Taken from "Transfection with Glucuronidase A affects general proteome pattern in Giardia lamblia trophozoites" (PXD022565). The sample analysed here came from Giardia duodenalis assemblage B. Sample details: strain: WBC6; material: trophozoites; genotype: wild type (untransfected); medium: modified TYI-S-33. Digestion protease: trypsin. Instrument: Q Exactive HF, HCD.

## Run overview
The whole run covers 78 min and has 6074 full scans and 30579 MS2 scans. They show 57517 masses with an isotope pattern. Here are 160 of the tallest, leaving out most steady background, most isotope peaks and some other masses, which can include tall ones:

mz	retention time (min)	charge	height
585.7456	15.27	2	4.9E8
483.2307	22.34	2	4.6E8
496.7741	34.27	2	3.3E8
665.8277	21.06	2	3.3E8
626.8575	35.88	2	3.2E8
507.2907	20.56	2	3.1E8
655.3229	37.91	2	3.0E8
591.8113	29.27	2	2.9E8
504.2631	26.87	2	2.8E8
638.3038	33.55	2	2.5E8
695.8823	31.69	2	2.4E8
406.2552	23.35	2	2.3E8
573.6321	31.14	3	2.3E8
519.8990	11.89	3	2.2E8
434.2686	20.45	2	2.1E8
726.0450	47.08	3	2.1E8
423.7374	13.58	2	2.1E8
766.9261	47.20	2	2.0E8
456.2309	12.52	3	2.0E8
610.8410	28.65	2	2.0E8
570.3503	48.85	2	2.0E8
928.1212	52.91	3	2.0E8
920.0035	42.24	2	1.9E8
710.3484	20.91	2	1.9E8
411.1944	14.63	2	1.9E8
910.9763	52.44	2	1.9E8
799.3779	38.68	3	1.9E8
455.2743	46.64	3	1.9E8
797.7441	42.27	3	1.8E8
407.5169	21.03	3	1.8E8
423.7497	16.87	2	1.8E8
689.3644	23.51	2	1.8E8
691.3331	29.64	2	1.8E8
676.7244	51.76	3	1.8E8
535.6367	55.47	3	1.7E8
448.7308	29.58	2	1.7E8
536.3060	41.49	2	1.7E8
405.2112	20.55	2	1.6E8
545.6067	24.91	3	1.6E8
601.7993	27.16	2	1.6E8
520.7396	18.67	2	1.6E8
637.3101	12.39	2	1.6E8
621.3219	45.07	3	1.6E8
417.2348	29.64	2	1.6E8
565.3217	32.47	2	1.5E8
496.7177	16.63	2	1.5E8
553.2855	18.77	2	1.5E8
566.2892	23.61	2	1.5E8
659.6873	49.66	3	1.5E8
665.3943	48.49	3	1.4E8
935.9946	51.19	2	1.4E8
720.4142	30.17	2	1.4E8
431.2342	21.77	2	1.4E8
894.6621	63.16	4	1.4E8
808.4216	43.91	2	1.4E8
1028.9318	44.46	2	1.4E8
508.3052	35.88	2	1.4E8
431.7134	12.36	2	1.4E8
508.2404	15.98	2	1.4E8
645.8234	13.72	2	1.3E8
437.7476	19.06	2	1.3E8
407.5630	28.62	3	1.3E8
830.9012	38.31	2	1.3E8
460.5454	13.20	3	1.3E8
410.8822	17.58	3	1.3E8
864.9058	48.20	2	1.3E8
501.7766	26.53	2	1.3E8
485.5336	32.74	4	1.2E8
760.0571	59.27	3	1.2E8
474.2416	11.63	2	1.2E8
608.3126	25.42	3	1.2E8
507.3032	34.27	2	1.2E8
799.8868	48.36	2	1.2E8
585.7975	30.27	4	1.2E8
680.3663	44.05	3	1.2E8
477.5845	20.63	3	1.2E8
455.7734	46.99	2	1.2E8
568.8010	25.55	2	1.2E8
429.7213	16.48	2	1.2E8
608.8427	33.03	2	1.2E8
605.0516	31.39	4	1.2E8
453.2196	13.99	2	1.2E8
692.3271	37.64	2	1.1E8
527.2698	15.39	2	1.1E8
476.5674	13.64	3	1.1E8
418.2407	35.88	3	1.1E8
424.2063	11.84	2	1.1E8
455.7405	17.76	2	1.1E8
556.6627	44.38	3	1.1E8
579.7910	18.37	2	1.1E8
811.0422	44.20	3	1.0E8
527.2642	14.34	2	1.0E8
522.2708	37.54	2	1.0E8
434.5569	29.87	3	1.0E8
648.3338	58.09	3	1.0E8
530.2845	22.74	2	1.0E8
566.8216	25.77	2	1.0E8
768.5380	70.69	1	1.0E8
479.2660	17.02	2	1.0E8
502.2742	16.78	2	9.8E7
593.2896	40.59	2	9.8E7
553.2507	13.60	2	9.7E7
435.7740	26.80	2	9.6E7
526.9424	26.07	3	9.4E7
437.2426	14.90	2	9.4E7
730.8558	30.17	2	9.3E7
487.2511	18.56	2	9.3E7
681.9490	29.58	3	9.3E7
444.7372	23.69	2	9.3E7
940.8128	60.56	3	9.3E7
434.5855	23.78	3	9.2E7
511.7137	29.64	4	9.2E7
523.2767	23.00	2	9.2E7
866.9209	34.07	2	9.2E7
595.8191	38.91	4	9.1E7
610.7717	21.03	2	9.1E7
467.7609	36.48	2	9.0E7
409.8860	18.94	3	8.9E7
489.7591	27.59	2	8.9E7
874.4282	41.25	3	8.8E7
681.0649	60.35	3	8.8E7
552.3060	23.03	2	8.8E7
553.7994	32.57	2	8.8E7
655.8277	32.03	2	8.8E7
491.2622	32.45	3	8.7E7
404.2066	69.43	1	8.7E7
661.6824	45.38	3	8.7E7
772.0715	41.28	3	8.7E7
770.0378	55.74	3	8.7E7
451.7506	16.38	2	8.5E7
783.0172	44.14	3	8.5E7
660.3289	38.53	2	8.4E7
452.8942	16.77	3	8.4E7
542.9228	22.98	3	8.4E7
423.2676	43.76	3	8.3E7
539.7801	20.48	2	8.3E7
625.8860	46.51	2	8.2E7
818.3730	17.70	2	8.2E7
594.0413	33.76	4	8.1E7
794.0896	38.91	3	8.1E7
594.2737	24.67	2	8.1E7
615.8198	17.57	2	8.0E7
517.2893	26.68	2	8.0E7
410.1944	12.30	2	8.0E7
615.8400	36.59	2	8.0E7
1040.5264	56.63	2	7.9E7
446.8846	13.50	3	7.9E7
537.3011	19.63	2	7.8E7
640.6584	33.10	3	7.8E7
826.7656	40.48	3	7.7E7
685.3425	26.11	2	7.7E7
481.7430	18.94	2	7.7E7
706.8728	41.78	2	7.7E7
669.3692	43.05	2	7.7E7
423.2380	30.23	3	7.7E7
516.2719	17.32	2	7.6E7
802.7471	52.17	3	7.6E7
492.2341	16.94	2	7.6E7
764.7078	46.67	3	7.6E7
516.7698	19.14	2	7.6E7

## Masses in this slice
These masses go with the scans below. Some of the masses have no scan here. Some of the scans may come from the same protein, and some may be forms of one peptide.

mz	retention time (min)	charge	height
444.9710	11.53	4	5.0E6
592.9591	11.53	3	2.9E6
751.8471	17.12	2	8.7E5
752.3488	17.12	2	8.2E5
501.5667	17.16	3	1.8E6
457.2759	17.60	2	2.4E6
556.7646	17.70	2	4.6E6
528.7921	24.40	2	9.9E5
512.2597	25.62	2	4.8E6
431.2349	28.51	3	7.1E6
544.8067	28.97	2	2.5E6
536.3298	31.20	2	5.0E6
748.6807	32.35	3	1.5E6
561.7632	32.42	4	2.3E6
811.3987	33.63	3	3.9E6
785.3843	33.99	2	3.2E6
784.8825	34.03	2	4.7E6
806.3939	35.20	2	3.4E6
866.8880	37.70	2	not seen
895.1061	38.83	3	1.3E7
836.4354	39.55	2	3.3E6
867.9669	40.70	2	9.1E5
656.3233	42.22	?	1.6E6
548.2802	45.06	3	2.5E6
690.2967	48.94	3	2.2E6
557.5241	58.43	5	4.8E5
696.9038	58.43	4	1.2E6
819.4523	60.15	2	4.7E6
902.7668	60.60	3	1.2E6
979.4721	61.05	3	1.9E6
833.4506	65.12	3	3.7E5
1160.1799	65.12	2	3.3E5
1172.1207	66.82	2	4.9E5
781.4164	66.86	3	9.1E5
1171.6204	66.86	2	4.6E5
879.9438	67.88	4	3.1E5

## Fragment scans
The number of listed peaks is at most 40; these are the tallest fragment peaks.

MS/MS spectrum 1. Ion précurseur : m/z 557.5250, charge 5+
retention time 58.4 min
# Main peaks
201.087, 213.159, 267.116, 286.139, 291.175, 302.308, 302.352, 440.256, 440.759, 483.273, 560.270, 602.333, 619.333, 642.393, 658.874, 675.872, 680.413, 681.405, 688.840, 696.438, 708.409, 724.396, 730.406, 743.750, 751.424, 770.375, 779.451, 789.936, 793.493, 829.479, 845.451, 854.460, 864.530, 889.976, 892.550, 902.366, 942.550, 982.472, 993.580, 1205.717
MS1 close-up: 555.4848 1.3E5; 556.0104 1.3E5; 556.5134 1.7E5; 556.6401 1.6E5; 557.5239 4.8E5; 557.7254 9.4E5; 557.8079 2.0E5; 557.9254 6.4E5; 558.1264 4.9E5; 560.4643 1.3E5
Peak identities: 201.087 (internal AE); 213.159 (b2); 602.333 (y11(2+)); 642.393 (y6); 658.874 (y12(2+)); 696.438 (b6); 708.409 (y13(2+)); 779.451 (y7); 789.936 (y14(2+)); 793.493 (b7); 845.451 (y15-H2O(2+)); 854.460 (y15(2+)); 889.976 (y16(2+)); 892.550 (b8); 1205.717 (b11)
Peptide: VIIDRVPVIAEYVLSSHLHGPSLLR
Confidence in the match: 99%
Other possibilities: nothing close
From: Phosphorylase B kinase gamma catalytic chain (QR46_2845, A0A132NT11)

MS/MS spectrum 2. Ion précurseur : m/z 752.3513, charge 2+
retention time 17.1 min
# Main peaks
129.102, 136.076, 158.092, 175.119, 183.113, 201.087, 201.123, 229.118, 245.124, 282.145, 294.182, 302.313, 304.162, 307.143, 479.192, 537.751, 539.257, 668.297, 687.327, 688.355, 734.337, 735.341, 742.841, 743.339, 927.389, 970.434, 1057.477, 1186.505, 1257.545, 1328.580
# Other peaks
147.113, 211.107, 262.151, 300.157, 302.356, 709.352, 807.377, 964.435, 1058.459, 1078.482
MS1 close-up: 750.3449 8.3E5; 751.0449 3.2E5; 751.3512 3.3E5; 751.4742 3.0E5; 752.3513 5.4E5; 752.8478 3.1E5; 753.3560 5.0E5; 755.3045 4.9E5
Peak identities: 136.076 (immonium Y); 158.092 (y1-NH3); 175.119 (y1); 201.087 (internal AE); 201.123 (a2); 211.107 (b2-H2O); 229.118 (b2); 245.124 (y2-NH3); 262.151 (y2); 282.145 (b3-H2O); 300.157 (b3); 537.751 (y8(2+)); 539.257 (y4); 668.297 (y5); 687.327 (y11(2+)); 742.841 (parent-H2O(2+)); 743.339 (parent-NH3(2+)); 807.377 (y6-NH3); 964.435 (b8); 970.434 (y7-NH3); 1057.477 (y8-NH3); 1078.482 (b9); 1186.505 (y9-NH3); 1257.545 (y10-NH3); 1328.580 (b11)
Peptide: EVAESYRENYSR selected as M+1
Confidence in the match: 99%
Other possibilities: nothing close

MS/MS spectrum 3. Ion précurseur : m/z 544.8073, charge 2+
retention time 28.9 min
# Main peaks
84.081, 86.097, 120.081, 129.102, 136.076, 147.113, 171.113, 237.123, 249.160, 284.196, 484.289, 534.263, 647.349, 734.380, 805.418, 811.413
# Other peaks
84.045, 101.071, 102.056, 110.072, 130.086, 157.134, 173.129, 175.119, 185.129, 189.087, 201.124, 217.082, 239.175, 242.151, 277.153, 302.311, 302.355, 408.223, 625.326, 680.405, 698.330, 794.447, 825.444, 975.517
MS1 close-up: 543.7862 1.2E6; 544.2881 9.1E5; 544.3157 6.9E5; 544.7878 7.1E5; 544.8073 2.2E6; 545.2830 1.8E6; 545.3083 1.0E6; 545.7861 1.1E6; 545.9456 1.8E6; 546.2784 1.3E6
Peak identities: 86.097 (immonium L/I); 157.134 (internal LA-CO); 171.113 (b2); 173.129 (internal SI-CO); 175.119 (y1); 185.129 (internal LA); 189.087 (internal ST); 201.124 (internal SI); 242.151 (internal GLA); 284.196 (b3); 534.263 (y5); 647.349 (y6); 734.380 (y7); 805.418 (y8); 975.517 (y10)
Peptide: IGLASISTNGR
Confidence in the match: 99%
Other possibilities: nothing close

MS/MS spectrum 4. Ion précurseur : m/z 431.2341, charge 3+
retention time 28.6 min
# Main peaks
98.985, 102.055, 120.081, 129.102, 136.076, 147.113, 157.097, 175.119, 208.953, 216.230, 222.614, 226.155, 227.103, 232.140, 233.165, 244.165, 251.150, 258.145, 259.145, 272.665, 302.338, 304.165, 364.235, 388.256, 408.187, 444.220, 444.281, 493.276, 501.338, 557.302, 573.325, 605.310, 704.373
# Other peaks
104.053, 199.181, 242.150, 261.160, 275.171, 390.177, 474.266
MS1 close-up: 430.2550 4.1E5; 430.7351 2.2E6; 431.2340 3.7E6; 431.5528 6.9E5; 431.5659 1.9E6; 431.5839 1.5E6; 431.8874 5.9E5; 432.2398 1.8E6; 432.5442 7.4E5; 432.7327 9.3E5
Peak identities: 102.055 (immonium E); 129.102 (y1-H2O); 147.113 (y1); 226.155 (y2-H2O); 244.165 (y2); 251.150 (b2); 364.235 (b3); 444.281 (y4); 493.276 (b4); 573.325 (y5)
Peptide: LHLEPEESIPK
Confidence in the match: 99%
Other possibilities: nothing close
From: Phosphorylase B kinase gamma catalytic chain (QR46_2845, A0A132NT11)
Probable second peptide in the scan: GVFLPDGR (2+, m/z 430.73): 157.097 (b2); 175.119 (y1); 232.140 (y2); 304.165 (b3); 444.220 (y4); 557.302 (y5); 704.373 (y6)

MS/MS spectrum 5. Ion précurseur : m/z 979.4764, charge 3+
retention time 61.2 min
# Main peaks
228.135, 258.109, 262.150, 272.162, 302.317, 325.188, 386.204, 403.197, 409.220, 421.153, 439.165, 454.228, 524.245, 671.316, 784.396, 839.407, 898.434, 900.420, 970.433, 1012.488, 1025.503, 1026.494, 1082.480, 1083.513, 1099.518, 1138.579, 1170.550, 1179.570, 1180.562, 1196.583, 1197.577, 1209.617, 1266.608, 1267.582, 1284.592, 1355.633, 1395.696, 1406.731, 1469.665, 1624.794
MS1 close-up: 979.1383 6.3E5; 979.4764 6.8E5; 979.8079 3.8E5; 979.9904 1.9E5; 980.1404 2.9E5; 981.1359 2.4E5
Peak identities: 228.135 (internal IN); 258.109 (internal QE); 262.150 (y2); 272.162 (b3); 325.188 (internal INP); 386.204 (b4); 409.220 (y3); 454.228 (internal PVQE); 524.245 (y4); 671.316 (y5); 784.396 (y6); 898.434 (y7); 1012.488 (y8); 1025.503 (b9); 1082.480 (y9-NH3); 1099.518 (y9); 1138.579 (b10); 1170.550 (y10); 1209.617 (b11); 1266.608 (y11-H2O); 1267.582 (y11-NH3); 1284.592 (y11); 1355.633 (y12); 1395.696 (b13); 1469.665 (y13)
Peptide: TGINPVQEWIAGEANANASNNLFDFSR selected as M+1
Confidence in the match: 99%
Other possibilities: nothing close
From: Phosphorylase B kinase gamma catalytic chain (QR46_2845, A0A132NT11)

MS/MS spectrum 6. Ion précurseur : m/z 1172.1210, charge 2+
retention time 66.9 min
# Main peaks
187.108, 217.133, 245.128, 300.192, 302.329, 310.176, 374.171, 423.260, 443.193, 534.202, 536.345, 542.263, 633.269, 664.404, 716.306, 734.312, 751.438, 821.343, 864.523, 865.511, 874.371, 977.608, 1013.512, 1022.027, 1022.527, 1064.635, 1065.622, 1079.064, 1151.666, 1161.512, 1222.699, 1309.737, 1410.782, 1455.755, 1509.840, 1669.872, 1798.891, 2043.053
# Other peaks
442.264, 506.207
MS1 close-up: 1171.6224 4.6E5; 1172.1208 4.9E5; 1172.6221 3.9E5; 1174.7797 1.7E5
Peak identities: 187.108 (b2); 217.133 (internal PF-CO); 245.128 (internal PF); 300.192 (b3); 310.176 (y2); 374.171 (internal PFE); 423.260 (y3); 442.264 (internal ILSQ); 534.202 (internal PFEC(cam)); 536.345 (y4); 633.269 (internal PFEC(cam)V); 664.404 (y5); 751.438 (y6); 864.523 (y7); 977.608 (y8); 1013.512 (y18-NH3(2+)); 1022.027 (y18(2+)); 1022.527 (y18(2+) 13C); 1064.635 (y9); 1151.666 (y10); 1222.699 (y11); 1309.737 (y12); 1410.782 (y13); 1509.840 (y14); 1669.872 (y15); 2043.053 (y18)
Peptide: SVIPFEC(cam)VTSASSILSQILYK selected as M+1
Confidence in the match: 99%
Other possibilities: nothing close
From: Phosphorylase B kinase gamma catalytic chain (QR46_2845, A0A132NT11)

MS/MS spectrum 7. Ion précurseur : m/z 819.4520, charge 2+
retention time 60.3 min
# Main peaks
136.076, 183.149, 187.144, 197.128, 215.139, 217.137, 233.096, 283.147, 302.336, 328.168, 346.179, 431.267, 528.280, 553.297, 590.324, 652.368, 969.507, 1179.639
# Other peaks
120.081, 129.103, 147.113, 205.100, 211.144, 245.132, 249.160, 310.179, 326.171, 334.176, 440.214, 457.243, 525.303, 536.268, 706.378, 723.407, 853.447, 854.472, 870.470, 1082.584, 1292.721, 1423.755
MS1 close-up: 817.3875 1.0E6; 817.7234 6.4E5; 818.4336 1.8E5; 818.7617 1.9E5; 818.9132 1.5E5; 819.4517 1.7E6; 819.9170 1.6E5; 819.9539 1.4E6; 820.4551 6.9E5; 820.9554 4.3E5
Peak identities: 120.081 (immonium F); 129.103 (y1-H2O); 136.076 (immonium Y); 147.113 (y1); 183.149 (internal LP-CO); 187.144 (a2); 197.128 (b2-H2O); 205.100 (internal TM-CO); 211.144 (internal LP); 215.139 (b2); 217.137 (internal ML-CO); 233.096 (internal TM); 245.132 (internal ML); 310.179 (y2); 326.171 (internal PID); 328.168 (b3-H2O); 346.179 (b3); 431.267 (internal LVAF); 440.214 (y3-NH3); 457.243 (y3); 528.280 (y4); 553.297 (internal PIDNL); 590.324 (y10(2+)); 652.368 (internal PIDNLV); 723.407 (y6-NH3); 854.472 (y7); 969.507 (y8); 1082.584 (y9); 1179.639 (y10); 1292.721 (y11); 1423.755 (y12)
Peptide: ITMLPIDNLVAFYK
Confidence in the match: 99%
Other possibilities: nothing close

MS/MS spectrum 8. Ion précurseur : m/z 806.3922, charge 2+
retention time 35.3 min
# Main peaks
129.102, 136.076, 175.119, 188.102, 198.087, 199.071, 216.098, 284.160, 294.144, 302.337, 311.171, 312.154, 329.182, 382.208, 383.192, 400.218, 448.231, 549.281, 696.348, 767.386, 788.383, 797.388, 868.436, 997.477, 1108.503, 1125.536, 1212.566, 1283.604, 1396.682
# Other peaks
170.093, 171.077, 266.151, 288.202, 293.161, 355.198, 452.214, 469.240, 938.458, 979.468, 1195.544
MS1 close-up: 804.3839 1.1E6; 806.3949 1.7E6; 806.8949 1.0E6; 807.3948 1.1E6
Peak identities: 175.119 (y1); 188.102 (a2); 198.087 (b2-H2O); 199.071 (b2-NH3); 216.098 (b2); 288.202 (y2); 311.171 (b3-H2O); 312.154 (b3-NH3); 329.182 (b3); 382.208 (b4-H2O); 383.192 (b4-NH3); 400.218 (b4); 448.231 (y3); 469.240 (b5-H2O); 549.281 (y4); 696.348 (y5); 767.386 (y6); 797.388 (parent-H2O(2+)); 868.436 (y7); 979.468 (y8-H2O); 997.477 (y8); 1108.503 (y9-NH3); 1125.536 (y9); 1195.544 (y10-NH3); 1212.566 (y10); 1283.604 (y11); 1396.682 (y12)
Peptide: QSIASQETAFTC(cam)LR
Confidence in the match: 99%
Other possibilities: nothing close
From: Spindle pole protein/ putative/ BRO1-like domain (QR46_4661, A0A132NMR9)

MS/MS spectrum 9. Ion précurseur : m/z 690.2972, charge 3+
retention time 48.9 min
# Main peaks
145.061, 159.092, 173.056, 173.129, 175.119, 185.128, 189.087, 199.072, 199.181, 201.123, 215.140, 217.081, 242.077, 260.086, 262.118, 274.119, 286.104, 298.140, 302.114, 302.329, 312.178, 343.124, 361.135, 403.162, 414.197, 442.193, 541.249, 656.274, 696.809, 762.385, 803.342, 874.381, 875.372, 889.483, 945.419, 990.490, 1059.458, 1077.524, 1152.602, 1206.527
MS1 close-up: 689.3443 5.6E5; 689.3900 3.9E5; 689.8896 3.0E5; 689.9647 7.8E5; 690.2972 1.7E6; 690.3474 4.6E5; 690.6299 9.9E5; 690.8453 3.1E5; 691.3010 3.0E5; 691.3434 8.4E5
Peak identities: 145.061 (b2); 159.092 (immonium W); 173.129 (internal TV-CO); 175.119 (y1); 189.087 (internal DT-CO); 199.072 (internal DT-H2O); 201.123 (internal TV); 217.081 (internal DT); 242.077 (b3-H2O); 260.086 (b3); 262.118 (internal FN); 274.119 (internal DW-CO); 302.114 (internal DW); 312.178 (y2); 343.124 (b4-H2O); 361.135 (b4); 403.162 (internal TDW); 442.193 (b5-H2O); 541.249 (y4); 656.274 (y5); 696.809 (y11(2+)); 803.342 (y6); 874.381 (y7); 945.419 (y8); 1059.458 (y9); 1206.527 (y10)
Peptide: GSDTVTDWFNAAFDNDHR selected as M+1
Confidence in the match: 99%
Other possibilities: nothing close

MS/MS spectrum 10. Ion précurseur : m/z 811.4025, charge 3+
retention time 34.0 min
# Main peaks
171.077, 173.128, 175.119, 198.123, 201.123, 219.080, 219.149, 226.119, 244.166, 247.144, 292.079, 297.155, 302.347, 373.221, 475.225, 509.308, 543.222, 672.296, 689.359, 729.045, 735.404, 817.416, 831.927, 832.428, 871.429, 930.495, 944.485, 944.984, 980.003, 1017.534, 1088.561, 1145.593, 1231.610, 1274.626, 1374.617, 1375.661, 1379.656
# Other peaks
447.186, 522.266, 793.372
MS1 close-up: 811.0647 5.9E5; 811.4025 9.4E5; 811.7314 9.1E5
Peak identities: 219.080 (a2); 226.119 (internal APG); 244.166 (y2); 297.155 (internal PQA); 447.186 (internal PSFD); 509.308 (y5); 522.266 (internal PQAPGA); 543.222 (b5); 735.404 (y7); 831.927 (y16(2+)); 832.428 (y16(2+) 13C); 944.485 (y19(2+)); 944.984 (y19(2+) 13C); 980.003 (y20(2+)); 1017.534 (y10)
Peptide: DMPQAPGAPSFDAKPANPEPPAPK selected as M+2
Confidence in the match: 90%
Other possibilities: nothing close

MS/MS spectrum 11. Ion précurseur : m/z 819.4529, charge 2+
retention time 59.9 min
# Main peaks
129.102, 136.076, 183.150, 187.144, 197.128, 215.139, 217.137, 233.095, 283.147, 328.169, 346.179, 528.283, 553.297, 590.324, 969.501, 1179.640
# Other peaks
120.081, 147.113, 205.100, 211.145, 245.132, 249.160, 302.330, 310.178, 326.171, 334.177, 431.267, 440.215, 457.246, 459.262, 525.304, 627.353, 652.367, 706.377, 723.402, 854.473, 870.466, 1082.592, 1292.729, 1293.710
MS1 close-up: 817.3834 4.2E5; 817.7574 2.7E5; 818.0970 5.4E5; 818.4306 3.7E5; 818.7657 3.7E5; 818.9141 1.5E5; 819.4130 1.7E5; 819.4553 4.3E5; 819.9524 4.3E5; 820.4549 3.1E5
The same precursor as scan 7 and at about the same time. Shared peaks include scan 7's y3, y4, y7, y8, y9, y10, y10(2+) and y11.
Peak identities: 120.081 (immonium F); 129.102 (y1-H2O); 136.076 (immonium Y); 147.113 (y1); 183.150 (internal LP-CO); 187.144 (a2); 197.128 (b2-H2O); 205.100 (internal TM-CO); 211.145 (internal LP); 215.139 (b2); 217.137 (internal ML-CO); 233.095 (internal TM); 245.132 (internal ML); 310.178 (y2); 326.171 (internal PID); 328.169 (b3-H2O); 346.179 (b3); 431.267 (a4); 440.215 (y3-NH3); 457.246 (y3); 459.262 (b4); 528.283 (y4); 553.297 (internal PIDNL); 590.324 (y10(2+)); 627.353 (y5); 652.367 (internal PIDNLV); 723.402 (y6-NH3); 854.473 (y7); 969.501 (y8); 1082.592 (y9); 1179.640 (y10); 1292.729 (y11)
Peptide: ITMLPIDNLVAFYK
Confidence in the match: 99%
Other possibilities: nothing close

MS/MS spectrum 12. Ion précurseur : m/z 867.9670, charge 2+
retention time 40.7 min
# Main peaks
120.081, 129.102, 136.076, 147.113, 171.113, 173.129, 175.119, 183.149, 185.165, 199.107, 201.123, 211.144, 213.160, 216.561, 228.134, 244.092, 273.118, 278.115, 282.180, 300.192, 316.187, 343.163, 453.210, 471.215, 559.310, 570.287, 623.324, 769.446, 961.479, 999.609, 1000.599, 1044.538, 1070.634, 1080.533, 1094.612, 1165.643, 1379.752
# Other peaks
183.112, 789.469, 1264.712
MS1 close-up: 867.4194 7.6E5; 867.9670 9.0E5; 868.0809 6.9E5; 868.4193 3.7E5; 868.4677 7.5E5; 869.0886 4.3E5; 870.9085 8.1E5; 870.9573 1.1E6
Peak identities: 129.102 (y1-H2O); 147.113 (y1); 171.113 (internal VA); 173.129 (internal TV-CO); 183.112 (internal TV-H2O); 183.149 (internal PL-CO); 201.123 (internal TV); 211.144 (internal PL); 228.134 (b3); 244.092 (internal QD); 343.163 (internal VQD); 453.210 (b5-H2O); 471.215 (b5); 559.310 (y5); 570.287 (b6); 769.446 (y7); 1094.612 (y10); 1165.643 (y11); 1264.712 (y12); 1379.752 (y13)
Peptide: AGVQDVAPEVPLPDTVK
Confidence in the match: 99%
Other possibilities: nothing close

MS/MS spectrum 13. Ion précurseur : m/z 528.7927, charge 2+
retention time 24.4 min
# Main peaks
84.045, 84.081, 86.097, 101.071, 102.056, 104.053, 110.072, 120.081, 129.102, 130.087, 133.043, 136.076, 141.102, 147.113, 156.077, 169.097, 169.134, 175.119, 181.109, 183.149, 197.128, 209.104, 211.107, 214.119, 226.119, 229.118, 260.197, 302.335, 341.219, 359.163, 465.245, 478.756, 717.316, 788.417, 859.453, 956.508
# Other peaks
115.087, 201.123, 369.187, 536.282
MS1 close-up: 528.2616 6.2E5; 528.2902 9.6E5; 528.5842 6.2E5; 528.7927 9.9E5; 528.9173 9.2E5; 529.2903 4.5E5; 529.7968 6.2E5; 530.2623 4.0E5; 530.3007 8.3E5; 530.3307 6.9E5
Peak identities: 84.081 (immonium K-NH3); 86.097 (immonium L/I); 129.102 (y1-H2O); 130.087 (y1-NH3); 147.113 (y1); 169.134 (a2); 197.128 (b2); 260.197 (y2); 478.756 (y9(2+)); 788.417 (y7); 859.453 (y8); 956.508 (y9)
Peptide: VPADDNALLK selected as M+1
Confidence in the match: 99%
Other possibilities: nothing close
From: Spindle pole protein/ putative/ BRO1-like domain (QR46_4661, A0A132NMR9)

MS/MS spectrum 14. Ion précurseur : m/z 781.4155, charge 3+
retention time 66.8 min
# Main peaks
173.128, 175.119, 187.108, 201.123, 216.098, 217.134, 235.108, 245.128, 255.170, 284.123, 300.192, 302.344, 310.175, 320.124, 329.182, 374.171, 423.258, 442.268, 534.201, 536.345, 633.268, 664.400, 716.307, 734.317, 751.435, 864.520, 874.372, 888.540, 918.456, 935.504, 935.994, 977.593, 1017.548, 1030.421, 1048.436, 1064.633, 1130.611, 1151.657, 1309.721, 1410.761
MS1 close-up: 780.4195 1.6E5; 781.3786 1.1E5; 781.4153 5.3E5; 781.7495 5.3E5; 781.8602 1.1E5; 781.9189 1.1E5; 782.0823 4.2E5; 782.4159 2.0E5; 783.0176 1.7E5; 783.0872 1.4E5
Peak identities: 173.128 (internal VT-CO); 187.108 (b2); 201.123 (internal VT); 216.098 (internal SQ); 217.134 (internal PF-CO); 245.128 (internal PF); 300.192 (b3); 310.175 (y2); 329.182 (internal LSQ); 374.171 (internal PFE); 423.258 (y3); 442.268 (internal ILSQ); 534.201 (internal PFEC(cam)); 536.345 (y4); 633.268 (internal PFEC(cam)V); 664.400 (y5); 734.317 (internal PFEC(cam)VT); 751.435 (y6); 864.520 (y7); 977.593 (y8); 1064.633 (y9); 1151.657 (y10); 1309.721 (y12); 1410.761 (y13)
Peptide: SVIPFEC(cam)VTSASSILSQILYK
Confidence in the match: 99%
Other possibilities: nothing close
From: Phosphorylase B kinase gamma catalytic chain (QR46_2845, A0A132NT11)

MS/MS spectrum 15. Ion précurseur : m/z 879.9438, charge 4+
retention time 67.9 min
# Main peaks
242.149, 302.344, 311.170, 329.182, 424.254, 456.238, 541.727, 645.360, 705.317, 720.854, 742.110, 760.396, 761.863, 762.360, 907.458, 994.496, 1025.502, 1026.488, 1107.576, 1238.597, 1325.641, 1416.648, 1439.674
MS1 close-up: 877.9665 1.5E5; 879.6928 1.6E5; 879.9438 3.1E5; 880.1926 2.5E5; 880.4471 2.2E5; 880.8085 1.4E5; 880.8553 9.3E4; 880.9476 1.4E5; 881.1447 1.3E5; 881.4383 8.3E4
Peak identities: 242.149 (b3); 311.170 (b4-H2O); 329.182 (b4); 424.254 (b5-H2O); 645.360 (y6); 760.396 (y7); 762.360 (b14(2+)); 907.458 (y8); 994.496 (y9); 1025.502 (y27(3+)); 1107.576 (y10); 1238.597 (y11); 1325.641 (y12); 1439.674 (y13)
Peptide: GAISLPYDGRYSQDLVDLINSMLSFDSSARPK selected as M+1
Confidence in the match: 90%
Other possibilities: nothing close

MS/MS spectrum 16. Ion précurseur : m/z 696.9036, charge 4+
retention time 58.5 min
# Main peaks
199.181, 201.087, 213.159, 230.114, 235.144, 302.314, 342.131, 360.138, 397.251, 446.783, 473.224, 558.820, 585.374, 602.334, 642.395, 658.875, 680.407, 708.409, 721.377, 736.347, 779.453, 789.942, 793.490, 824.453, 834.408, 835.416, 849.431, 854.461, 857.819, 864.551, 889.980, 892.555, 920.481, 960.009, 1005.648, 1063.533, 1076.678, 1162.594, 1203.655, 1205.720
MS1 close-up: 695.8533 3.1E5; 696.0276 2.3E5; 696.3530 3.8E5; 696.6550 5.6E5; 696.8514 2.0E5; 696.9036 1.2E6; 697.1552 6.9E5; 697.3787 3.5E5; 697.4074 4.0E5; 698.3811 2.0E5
Peak identities: 201.087 (internal AE); 213.159 (b2); 397.251 (b7(2+)); 446.783 (b8(2+)); 558.820 (y10(2+)); 585.374 (y5); 602.334 (y11(2+)); 642.395 (y6); 658.875 (y12(2+)); 708.409 (y13(2+)); 779.453 (y7); 789.942 (y14(2+)); 793.490 (b7); 854.461 (y15(2+)); 857.819 (y23(3+)); 889.980 (y16(2+)); 892.555 (b8); 1005.648 (b9); 1076.678 (b10); 1203.655 (y11); 1205.720 (b11)
Peptide: VIIDRVPVIAEYVLSSHLHGPSLLR selected as M+1
Confidence in the match: 99%
Other possibilities: nothing close
From: Phosphorylase B kinase gamma catalytic chain (QR46_2845, A0A132NT11)

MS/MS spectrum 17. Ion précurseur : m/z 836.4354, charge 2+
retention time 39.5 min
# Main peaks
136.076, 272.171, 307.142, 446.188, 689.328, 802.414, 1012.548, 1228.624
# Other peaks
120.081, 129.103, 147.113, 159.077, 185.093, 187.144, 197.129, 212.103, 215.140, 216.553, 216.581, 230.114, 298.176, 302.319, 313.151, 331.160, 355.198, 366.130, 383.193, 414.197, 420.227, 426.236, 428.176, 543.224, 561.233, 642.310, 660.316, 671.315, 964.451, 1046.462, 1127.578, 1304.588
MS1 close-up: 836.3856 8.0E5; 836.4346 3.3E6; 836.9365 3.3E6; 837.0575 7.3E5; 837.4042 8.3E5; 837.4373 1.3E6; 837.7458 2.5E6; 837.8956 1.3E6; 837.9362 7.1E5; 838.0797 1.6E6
Peak identities: 129.103 (y1-H2O); 147.113 (y1); 159.077 (internal TG); 187.144 (a2); 197.129 (b2-H2O); 212.103 (internal TGA-H2O); 215.140 (b2); 230.114 (internal TGA); 298.176 (b3-H2O); 307.142 (y2); 331.160 (internal TTGA); 355.198 (b4-H2O); 383.193 (internal LPGD); 420.227 (y3); 426.236 (b5-H2O); 543.224 (internal PGDLC(cam)); 642.310 (b7-H2O); 660.316 (b7); 671.315 (y6-H2O); 689.328 (y6); 802.414 (y7); 1012.548 (y9); 1127.578 (y10); 1228.624 (y11)
Peptide: LTTGATDPLLPGDLC(cam)K
Confidence in the match: 99%
Other possibilities: nothing close
From: Phosphorylase B kinase gamma catalytic chain (QR46_2845, A0A132NT11)

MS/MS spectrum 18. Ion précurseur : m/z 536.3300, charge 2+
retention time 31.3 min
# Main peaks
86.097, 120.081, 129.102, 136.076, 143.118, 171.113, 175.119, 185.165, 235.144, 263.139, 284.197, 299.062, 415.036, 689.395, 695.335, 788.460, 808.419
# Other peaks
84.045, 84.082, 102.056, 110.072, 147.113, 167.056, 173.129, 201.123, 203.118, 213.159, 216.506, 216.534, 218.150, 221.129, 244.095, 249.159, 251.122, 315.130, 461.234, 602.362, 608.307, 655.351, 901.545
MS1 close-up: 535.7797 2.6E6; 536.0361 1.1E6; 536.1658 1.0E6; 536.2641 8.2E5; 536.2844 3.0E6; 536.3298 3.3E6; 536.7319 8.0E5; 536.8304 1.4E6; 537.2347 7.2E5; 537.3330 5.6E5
Peak identities: 86.097 (immonium L/I); 143.118 (a2); 171.113 (b2); 175.119 (y1); 284.197 (b3); 602.362 (y5); 689.395 (y6); 788.460 (y7); 901.545 (y8)
Peptide: VAIVSTNIVR
Confidence in the match: 99%
Other possibilities: nothing close
Probable second peptide in the scan: VYISFNEAK (2+, m/z 535.78): 147.113 (y1); 218.150 (y2); 263.139 (b2); 461.234 (y4); 608.307 (y5); 695.335 (y6); 808.419 (y7)

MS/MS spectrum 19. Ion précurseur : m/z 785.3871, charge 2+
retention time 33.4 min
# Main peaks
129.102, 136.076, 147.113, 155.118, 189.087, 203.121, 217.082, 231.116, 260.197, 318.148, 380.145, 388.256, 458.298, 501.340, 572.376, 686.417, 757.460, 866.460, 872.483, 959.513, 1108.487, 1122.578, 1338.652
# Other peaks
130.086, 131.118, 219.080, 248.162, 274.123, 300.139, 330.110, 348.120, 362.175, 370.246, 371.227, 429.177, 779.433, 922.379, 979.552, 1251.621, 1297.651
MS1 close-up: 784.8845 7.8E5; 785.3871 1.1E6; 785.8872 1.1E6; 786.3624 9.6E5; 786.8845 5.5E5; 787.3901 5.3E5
Peak identities: 129.102 (y1-H2O); 130.086 (y1-NH3); 136.076 (immonium Y); 147.113 (y1); 189.087 (internal SE-CO); 203.121 (a2); 217.082 (internal SE); 219.080 (internal MS); 231.116 (b2); 260.197 (y2); 300.139 (b3-H2O); 318.148 (b3); 330.110 (internal MSE-H2O); 348.120 (internal MSE); 370.246 (y3-H2O); 371.227 (y3-NH3); 380.145 (internal SEY); 388.256 (y3); 429.177 (b4-H2O); 501.340 (y4); 572.376 (y5); 686.417 (y6); 757.460 (y7); 872.483 (y8); 959.513 (y9); 1122.578 (y10); 1251.621 (y11); 1338.652 (y12)
Peptide: VMSEYSDANALQLK selected as M+1
Confidence in the match: 99%
Other possibilities: nothing close
From: Spindle pole protein/ putative/ BRO1-like domain (QR46_4661, A0A132NMR9)

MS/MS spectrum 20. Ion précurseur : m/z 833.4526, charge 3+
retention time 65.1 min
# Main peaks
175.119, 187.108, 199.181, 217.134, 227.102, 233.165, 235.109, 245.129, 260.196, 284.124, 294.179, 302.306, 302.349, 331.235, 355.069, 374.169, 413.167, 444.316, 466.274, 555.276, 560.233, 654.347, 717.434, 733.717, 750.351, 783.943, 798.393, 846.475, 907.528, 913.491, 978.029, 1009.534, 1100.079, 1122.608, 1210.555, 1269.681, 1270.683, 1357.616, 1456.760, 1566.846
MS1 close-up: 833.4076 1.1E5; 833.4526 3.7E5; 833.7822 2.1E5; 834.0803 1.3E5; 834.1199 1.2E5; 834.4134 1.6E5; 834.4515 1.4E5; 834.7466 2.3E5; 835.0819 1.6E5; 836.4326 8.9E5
Peak identities: 175.119 (y1); 187.108 (b2); 374.169 (internal PFE); 466.274 (y3); 733.717 (y19(3+)); 783.943 (y14(2+)); 907.528 (y7); 913.491 (y16(2+)); 978.029 (y17(2+)); 1100.079 (y19(2+))
Peptide: SVIPFEC(cam)VTSASSILSQILYKR
Confidence in the match: 90%
Other possibilities: nothing close
From: Phosphorylase B kinase gamma catalytic chain (QR46_2845, A0A132NT11)

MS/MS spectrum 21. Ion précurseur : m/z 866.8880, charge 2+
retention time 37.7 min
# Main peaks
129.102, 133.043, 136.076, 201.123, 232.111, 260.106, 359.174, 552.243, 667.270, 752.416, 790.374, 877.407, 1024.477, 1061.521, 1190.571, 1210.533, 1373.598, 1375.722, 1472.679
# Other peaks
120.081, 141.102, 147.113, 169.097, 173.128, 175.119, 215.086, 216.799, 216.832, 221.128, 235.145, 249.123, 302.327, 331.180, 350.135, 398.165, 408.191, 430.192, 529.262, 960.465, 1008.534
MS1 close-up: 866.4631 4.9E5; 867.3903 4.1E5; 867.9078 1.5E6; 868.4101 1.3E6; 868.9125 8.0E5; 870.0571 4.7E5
Peak identities: 120.081 (immonium F); 129.102 (y1-H2O); 133.043 (a1); 136.076 (immonium Y); 147.113 (y1); 232.111 (a2); 260.106 (b2); 331.180 (a3); 350.135 (internal YGE); 359.174 (b3); 408.191 (y3); 552.243 (y5); 667.270 (y6); 877.407 (y8); 1024.477 (y9); 1210.533 (y11); 1373.598 (y12); 1472.679 (y13)
Peptide: C(cam)VVYGEFPIDGSC(cam)TK selected as M+1
Confidence in the match: 99%
Other possibilities: nothing close
From: Variant-specific surface protein (QR46_2240, A0A132NUK0)

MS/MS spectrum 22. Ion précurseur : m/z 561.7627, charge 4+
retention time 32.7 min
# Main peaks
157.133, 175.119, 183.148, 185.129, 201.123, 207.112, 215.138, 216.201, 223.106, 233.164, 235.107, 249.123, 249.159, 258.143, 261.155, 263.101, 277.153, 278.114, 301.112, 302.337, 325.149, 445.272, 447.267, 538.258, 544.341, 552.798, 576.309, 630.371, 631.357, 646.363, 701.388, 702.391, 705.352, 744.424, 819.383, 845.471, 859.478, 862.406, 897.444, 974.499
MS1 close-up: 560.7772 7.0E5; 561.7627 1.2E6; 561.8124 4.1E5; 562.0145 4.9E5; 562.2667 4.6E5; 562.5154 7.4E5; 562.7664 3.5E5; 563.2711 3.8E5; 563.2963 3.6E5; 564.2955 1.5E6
Peak identities: 175.119 (y1); 447.267 (y4); 576.309 (y5); 705.352 (y6)
Peptide: C(cam)PYIIHYTDVYNEEGSKR
Confidence in the match: 90%
Other possibilities: nothing close

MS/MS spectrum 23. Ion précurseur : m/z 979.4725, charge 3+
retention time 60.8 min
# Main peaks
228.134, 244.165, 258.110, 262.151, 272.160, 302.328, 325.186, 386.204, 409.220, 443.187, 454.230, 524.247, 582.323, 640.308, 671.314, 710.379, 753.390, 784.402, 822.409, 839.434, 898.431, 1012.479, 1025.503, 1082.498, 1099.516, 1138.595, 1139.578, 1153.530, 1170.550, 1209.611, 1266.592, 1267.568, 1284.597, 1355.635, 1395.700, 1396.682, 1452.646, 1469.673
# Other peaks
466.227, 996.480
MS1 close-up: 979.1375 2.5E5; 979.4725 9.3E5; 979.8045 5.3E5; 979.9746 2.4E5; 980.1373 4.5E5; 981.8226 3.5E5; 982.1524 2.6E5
Peak identities: 228.134 (internal IN); 244.165 (a3); 258.110 (internal QE); 262.151 (y2); 272.160 (b3); 325.186 (internal INP); 386.204 (b4); 409.220 (y3); 454.230 (internal PVQE); 466.227 (b5-NH3); 524.247 (y4); 582.323 (b6); 640.308 (internal PVQEW); 671.314 (y5); 710.379 (b7); 753.390 (internal PVQEWI); 784.402 (y6); 822.409 (b8-NH3); 839.434 (b8); 898.431 (y7); 1012.479 (y8); 1025.503 (b9); 1082.498 (y9-NH3); 1099.516 (y9); 1138.595 (b10); 1153.530 (y10-NH3); 1170.550 (y10); 1209.611 (b11); 1266.592 (y11-H2O); 1267.568 (y11-NH3); 1284.597 (y11); 1355.635 (y12); 1395.700 (b13); 1452.646 (y13-NH3); 1469.673 (y13)
Peptide: TGINPVQEWIAGEANANASNNLFDFSR selected as M+1
Confidence in the match: 99%
Other possibilities: nothing close
From: Phosphorylase B kinase gamma catalytic chain (QR46_2845, A0A132NT11)

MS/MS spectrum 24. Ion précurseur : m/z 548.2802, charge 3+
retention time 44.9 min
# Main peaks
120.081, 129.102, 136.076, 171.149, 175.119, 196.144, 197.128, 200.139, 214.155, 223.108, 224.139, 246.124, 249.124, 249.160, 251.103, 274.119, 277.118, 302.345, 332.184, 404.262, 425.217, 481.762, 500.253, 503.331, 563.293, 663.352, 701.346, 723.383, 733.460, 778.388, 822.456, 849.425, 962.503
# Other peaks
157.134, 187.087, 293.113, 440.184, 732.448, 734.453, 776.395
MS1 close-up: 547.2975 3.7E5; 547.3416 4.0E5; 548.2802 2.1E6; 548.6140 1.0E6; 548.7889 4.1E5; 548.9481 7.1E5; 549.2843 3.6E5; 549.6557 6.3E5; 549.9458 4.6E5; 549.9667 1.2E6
Peak identities: 120.081 (immonium F); 136.076 (immonium Y); 175.119 (y1); 214.155 (a2); 224.139 (b2-H2O); 249.124 (internal FE-CO); 277.118 (internal FE); 293.113 (internal EY); 332.184 (y5(2+)); 404.262 (y3); 425.217 (y7(2+)); 440.184 (internal FEY); 481.762 (y8(2+)); 500.253 (b4-H2O); 503.331 (y4); 563.293 (y9(2+)); 701.346 (y11(2+)); 776.395 (b6-H2O); 778.388 (y6); 849.425 (y7); 962.503 (y8)
Peptide: QLFEYLADC(cam)VTKR
Confidence in the match: 99%
Other possibilities: nothing close

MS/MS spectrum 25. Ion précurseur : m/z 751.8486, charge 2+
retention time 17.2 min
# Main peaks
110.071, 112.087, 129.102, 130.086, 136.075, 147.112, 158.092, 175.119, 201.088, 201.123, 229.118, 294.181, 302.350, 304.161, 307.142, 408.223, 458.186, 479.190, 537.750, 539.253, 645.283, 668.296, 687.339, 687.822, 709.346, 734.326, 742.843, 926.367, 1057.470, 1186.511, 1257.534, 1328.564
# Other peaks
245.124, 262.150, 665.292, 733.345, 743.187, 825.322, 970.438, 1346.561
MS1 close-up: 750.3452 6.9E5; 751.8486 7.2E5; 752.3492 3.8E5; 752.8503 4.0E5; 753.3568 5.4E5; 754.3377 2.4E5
Peak identities: 112.087 (immonium R-NH3); 136.075 (immonium Y); 158.092 (y1-NH3); 175.119 (y1); 201.088 (internal AE); 201.123 (a2); 229.118 (b2); 245.124 (y2-NH3); 262.150 (y2); 537.750 (y8(2+)); 539.253 (y4); 668.296 (y5); 742.843 (parent-H2O(2+)); 970.438 (y7-NH3); 1057.470 (y8-NH3); 1186.511 (y9-NH3); 1257.534 (y10-NH3); 1328.564 (b11)
Peptide: EVAESYRENYSR
Confidence in the match: 99%
Other possibilities: nothing close

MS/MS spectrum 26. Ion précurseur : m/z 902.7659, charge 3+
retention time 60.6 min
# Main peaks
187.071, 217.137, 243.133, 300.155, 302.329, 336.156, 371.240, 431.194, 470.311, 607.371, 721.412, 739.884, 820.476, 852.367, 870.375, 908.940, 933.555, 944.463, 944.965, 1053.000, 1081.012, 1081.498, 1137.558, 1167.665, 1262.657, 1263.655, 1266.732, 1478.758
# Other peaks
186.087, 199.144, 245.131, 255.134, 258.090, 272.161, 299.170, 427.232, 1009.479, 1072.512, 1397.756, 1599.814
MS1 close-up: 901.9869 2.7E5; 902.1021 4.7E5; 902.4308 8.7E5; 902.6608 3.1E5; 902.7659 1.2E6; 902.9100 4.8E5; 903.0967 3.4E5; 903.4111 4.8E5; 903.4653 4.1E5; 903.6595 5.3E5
Peak identities: 187.071 (b2); 217.137 (internal LM-CO); 245.131 (internal LM); 272.161 (a3); 300.155 (b3); 371.240 (y3); 431.194 (b4); 470.311 (y4); 607.371 (y5); 721.412 (y6); 820.476 (y7); 908.940 (y16(2+)); 933.555 (y8); 944.463 (y17(2+)); 944.965 (y17(2+) 13C); 1072.512 (y20-NH3(2+)); 1081.012 (y20(2+)); 1137.558 (y21(2+)); 1167.665 (y10); 1266.732 (y11); 1397.756 (y12); 1599.814 (y14)
Peptide: DALMLGSEAGC(cam)SDMVSFLVNHVPVR selected as M+2
Confidence in the match: 99%
Other possibilities: nothing close

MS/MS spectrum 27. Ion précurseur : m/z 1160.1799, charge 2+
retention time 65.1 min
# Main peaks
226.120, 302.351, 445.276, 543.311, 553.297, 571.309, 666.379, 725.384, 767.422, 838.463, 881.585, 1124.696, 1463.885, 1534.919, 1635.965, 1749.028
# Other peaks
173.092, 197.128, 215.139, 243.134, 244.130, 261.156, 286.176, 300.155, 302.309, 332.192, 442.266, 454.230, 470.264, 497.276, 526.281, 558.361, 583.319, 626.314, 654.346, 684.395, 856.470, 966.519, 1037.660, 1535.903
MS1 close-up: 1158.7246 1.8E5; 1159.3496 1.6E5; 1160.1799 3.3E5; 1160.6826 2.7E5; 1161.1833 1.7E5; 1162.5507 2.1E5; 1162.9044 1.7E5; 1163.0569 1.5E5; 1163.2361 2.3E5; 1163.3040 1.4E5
Peak identities: 173.092 (b2); 197.128 (internal VP); 215.139 (internal LT); 243.134 (internal LE); 244.130 (y2-NH3); 261.156 (y2); 286.176 (b3); 300.155 (internal LEG); 332.192 (y3); 445.276 (y4); 454.230 (b5-H2O); 543.311 (a6); 553.297 (b6-H2O); 558.361 (y5); 571.309 (b6); 666.379 (b7-H2O); 684.395 (b7); 767.422 (b8-H2O); 838.463 (b9-H2O); 856.470 (b9); 881.585 (y8); 1124.696 (y11); 1463.885 (y14); 1534.919 (y15); 1635.965 (y16)
Peptide: TALEGVLTAPELSGVPILILANK
Confidence in the match: 99%
Other possibilities: nothing close

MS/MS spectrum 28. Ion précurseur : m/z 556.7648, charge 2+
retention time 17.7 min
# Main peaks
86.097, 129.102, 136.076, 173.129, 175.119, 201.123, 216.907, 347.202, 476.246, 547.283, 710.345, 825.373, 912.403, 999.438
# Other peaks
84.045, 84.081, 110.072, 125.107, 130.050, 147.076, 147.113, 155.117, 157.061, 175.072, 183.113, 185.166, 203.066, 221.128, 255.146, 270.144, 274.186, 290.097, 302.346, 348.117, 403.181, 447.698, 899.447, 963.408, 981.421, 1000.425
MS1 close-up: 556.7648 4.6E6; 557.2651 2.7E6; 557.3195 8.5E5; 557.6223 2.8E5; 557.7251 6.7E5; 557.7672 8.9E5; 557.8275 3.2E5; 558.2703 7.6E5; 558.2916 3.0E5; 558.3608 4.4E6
Peak identities: 84.045 (immonium E-H2O); 86.097 (immonium L/I); 136.076 (immonium Y); 147.076 (internal SS-CO); 157.061 (internal SS-H2O); 173.129 (a2); 175.072 (internal SS); 175.119 (y1); 183.113 (b2-H2O); 201.123 (b2); 203.066 (internal SD); 270.144 (b3-H2O); 290.097 (internal SSD); 347.202 (y3); 403.181 (b4); 447.698 (y8-H2O(2+)); 476.246 (y4); 547.283 (y5); 710.345 (y6); 825.373 (y7); 912.403 (y8); 981.421 (y9-H2O); 999.438 (y9)
Peptide: LSSDYAEATR
Confidence in the match: 99%
Other possibilities: nothing close
From: Phosphorylase B kinase gamma catalytic chain (QR46_2845, A0A132NT11)

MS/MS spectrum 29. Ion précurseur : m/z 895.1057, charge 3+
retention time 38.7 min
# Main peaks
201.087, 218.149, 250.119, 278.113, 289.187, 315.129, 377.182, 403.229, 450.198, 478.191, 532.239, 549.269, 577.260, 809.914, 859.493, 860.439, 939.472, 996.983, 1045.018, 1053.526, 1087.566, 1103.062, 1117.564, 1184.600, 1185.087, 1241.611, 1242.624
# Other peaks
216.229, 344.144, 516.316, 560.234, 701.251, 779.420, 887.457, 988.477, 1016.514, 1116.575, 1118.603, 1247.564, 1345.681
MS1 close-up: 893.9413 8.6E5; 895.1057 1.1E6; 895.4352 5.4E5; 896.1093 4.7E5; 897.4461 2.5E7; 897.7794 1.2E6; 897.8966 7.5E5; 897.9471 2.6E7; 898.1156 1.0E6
Peak identities: 201.087 (b2); 218.149 (y2); 250.119 (internal NY-CO); 278.113 (internal NY); 289.187 (y3); 315.129 (b3); 377.182 (internal NYV); 403.229 (y4); 450.198 (a4); 478.191 (b4); 516.316 (y5); 549.269 (a5); 560.234 (b5-NH3); 577.260 (b5); 809.914 (y15(2+)); 859.493 (y8); 860.439 (y16(2+)); 939.472 (y18(2+)); 988.477 (y19-NH3(2+)); 996.983 (y19(2+)); 1045.018 (y20-NH3(2+)); 1053.526 (y20(2+)); 1103.062 (y21(2+)); 1184.600 (y22(2+)); 1241.611 (y23(2+)); 1242.624 (y12)
Peptide: AENYVLDSATGRYPNGDTELINAAK selected as M+1
Confidence in the match: 99%
Other possibilities: nothing close

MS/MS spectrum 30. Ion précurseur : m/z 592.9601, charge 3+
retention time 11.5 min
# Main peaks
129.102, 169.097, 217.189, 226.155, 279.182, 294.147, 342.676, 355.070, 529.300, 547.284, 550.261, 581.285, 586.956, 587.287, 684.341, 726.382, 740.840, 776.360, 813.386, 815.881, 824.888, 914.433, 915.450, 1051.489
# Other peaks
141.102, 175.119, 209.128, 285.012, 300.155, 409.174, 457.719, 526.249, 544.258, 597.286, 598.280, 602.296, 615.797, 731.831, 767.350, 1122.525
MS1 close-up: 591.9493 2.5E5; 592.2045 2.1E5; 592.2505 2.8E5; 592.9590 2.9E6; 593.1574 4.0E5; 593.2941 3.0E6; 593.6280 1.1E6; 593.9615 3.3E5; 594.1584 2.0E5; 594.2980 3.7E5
Peak identities: 169.097 (b4-NH3(2+)); 175.119 (y1); 209.128 (b2-NH3); 226.155 (b2); 279.182 (b3-H2O); 342.676 (y6(2+)); 457.719 (y8(2+)); 526.249 (y9(2+)); 547.284 (y5); 550.261 (y16(3+)); 586.956 (parent-H2O(3+)); 587.287 (parent-NH3(3+)); 597.286 (y11(2+)); 615.797 (b12(2+)); 684.341 (y6); 726.382 (b8); 731.831 (y14-H2O(2+)); 740.840 (y14(2+)); 767.350 (y15-H2O(2+)); 776.360 (y15(2+)); 813.386 (y7); 815.881 (y16-H2O(2+)); 824.888 (y16(2+)); 914.433 (y8); 1051.489 (y9); 1122.525 (y10)
Peptide: KPAGTEAAHTEHPTSSR
Confidence in the match: 99%
Other possibilities: nothing close

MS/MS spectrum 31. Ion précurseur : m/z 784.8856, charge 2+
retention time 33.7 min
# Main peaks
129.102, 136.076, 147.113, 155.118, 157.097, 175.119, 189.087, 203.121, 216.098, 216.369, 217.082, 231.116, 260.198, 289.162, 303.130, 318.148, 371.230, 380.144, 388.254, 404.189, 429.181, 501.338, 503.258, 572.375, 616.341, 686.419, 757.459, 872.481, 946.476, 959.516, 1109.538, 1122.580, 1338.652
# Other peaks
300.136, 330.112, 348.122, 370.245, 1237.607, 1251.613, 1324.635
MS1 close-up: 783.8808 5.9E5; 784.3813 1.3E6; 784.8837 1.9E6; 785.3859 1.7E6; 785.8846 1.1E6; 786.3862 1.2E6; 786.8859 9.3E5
Peak identities: 129.102 (y1-H2O); 136.076 (immonium Y); 147.113 (y1); 189.087 (internal SE-CO); 203.121 (a2); 217.082 (internal SE); 231.116 (b2); 260.198 (y2); 300.136 (b3-H2O); 318.148 (b3); 330.112 (internal MSE-H2O); 348.122 (internal MSE); 370.245 (y3-H2O); 371.230 (y3-NH3); 380.144 (internal SEY); 388.254 (y3); 429.181 (b4-H2O); 501.338 (y4); 572.375 (y5); 686.419 (y6); 757.459 (y7); 872.481 (y8); 959.516 (y9); 1122.580 (y10); 1251.613 (y11); 1338.652 (y12)
Peptide: VMSEYSDANALQLK
Confidence in the match: 99%
Other possibilities: nothing close
From: Spindle pole protein/ putative/ BRO1-like domain (QR46_4661, A0A132NMR9)
Probable second peptide in the scan: GVSSQYC(cam)GLLVDNR (2+, m/z 784.38): 157.097 (b2); 175.119 (y1); 289.162 (y2); 404.189 (y3); 503.258 (y4); 616.341 (y5); 946.476 (y8); 1109.538 (y9); 1324.635 (y11)

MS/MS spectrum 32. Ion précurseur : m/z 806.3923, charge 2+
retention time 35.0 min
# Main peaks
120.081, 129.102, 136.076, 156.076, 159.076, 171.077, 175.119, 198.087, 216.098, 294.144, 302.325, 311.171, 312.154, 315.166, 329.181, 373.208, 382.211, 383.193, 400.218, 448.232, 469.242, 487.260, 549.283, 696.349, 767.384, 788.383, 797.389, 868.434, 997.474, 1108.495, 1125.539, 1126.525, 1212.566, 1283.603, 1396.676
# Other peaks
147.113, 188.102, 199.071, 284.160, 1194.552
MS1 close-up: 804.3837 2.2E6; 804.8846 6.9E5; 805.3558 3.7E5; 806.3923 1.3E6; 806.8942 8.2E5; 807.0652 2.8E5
Same precursor as scan 8 and at about the same time. The peaks in common include scan 8's y5, y6, y7, y8, y9, y10, y11 and y12.
Peak identities: 120.081 (immonium F); 159.076 (internal AS); 175.119 (y1); 188.102 (a2); 198.087 (b2-H2O); 199.071 (b2-NH3); 216.098 (b2); 311.171 (b3-H2O); 312.154 (b3-NH3); 329.181 (b3); 382.211 (b4-H2O); 383.193 (b4-NH3); 400.218 (b4); 448.232 (y3); 469.242 (b5-H2O); 549.283 (y4); 696.349 (y5); 767.384 (y6); 797.389 (parent-H2O(2+)); 868.434 (y7); 997.474 (y8); 1125.539 (y9); 1194.552 (y10-H2O); 1212.566 (y10); 1283.603 (y11); 1396.676 (y12)
Peptide: QSIASQETAFTC(cam)LR
Confidence in the match: 99%
Other possibilities: nothing close
From: Spindle pole protein/ putative/ BRO1-like domain (QR46_4661, A0A132NMR9)

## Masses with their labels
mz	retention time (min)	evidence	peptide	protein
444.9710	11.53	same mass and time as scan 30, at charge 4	KPAGTEAAHTEHPTSSR	-
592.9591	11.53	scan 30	KPAGTEAAHTEHPTSSR	-
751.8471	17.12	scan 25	EVAESYRENYSR	-
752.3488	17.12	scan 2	EVAESYRENYSR selected as M+1	-
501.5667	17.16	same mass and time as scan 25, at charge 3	EVAESYRENYSR	-
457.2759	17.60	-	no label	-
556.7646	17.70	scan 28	LSSDYAEATR	Phosphorylase B kinase gamma catalytic chain (A0A132NT11)
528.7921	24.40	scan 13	VPADDNALLK selected as M+1	Spindle pole protein/ putative/ BRO1-like domain (A0A132NMR9)
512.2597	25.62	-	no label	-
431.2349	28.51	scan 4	LHLEPEESIPK	Phosphorylase B kinase gamma catalytic chain (A0A132NT11)
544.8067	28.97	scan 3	IGLASISTNGR	-
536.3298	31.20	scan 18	VAIVSTNIVR	-
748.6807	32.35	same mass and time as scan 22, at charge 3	C(cam)PYIIHYTDVYNEEGSKR	-
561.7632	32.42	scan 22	C(cam)PYIIHYTDVYNEEGSKR	-
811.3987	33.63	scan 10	DMPQAPGAPSFDAKPANPEPPAPK selected as M+2	-
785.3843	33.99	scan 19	VMSEYSDANALQLK selected as M+1	Spindle pole protein/ putative/ BRO1-like domain (A0A132NMR9)
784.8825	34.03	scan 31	VMSEYSDANALQLK	Spindle pole protein/ putative/ BRO1-like domain (A0A132NMR9)
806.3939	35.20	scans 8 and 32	QSIASQETAFTC(cam)LR	Spindle pole protein/ putative/ BRO1-like domain (A0A132NMR9)
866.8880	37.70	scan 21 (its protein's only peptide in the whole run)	C(cam)VVYGEFPIDGSC(cam)TK selected as M+1	Variant-specific surface protein (A0A132NUK0) (rests on one peptide)
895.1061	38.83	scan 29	AENYVLDSATGRYPNGDTELINAAK selected as M+1	-
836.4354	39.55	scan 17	LTTGATDPLLPGDLC(cam)K	Phosphorylase B kinase gamma catalytic chain (A0A132NT11)
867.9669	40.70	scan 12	AGVQDVAPEVPLPDTVK	-
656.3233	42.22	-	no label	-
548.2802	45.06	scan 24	QLFEYLADC(cam)VTKR	-
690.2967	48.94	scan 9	GSDTVTDWFNAAFDNDHR selected as M+1	-
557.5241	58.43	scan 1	VIIDRVPVIAEYVLSSHLHGPSLLR	Phosphorylase B kinase gamma catalytic chain (A0A132NT11)
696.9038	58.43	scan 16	VIIDRVPVIAEYVLSSHLHGPSLLR selected as M+1	Phosphorylase B kinase gamma catalytic chain (A0A132NT11)
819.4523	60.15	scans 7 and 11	ITMLPIDNLVAFYK	-
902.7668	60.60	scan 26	DALMLGSEAGC(cam)SDMVSFLVNHVPVR selected as M+2	-
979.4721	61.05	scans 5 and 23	TGINPVQEWIAGEANANASNNLFDFSR selected as M+1	Phosphorylase B kinase gamma catalytic chain (A0A132NT11)
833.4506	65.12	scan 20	SVIPFEC(cam)VTSASSILSQILYKR	Phosphorylase B kinase gamma catalytic chain (A0A132NT11)
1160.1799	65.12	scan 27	TALEGVLTAPELSGVPILILANK	-
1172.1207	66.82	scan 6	SVIPFEC(cam)VTSASSILSQILYK selected as M+1	Phosphorylase B kinase gamma catalytic chain (A0A132NT11)
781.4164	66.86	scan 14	SVIPFEC(cam)VTSASSILSQILYK	Phosphorylase B kinase gamma catalytic chain (A0A132NT11)
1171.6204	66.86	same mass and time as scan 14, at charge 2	SVIPFEC(cam)VTSASSILSQILYK	Phosphorylase B kinase gamma catalytic chain (A0A132NT11)
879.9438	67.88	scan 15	GAISLPYDGRYSQDLVDLINSMLSFDSSARPK selected as M+1	-

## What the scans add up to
- Scans 1, 4, 5, 6, 14, 16, 17, 20, 23 and 28: 7 peptides of Phosphorylase B kinase gamma catalytic chain (QR46_2845, A0A132NT11). These scans cover residues 122-137, 229-250, 257-281, 449-475, 676-686 and 693-702 of its 773 residues.
- Scans 8, 13, 19, 31 and 32: 3 peptides of Spindle pole protein/ putative/ BRO1-like domain (QR46_4661, A0A132NMR9). These scans cover residues 14-23, 350-363 and 853-866 of its 992 residues.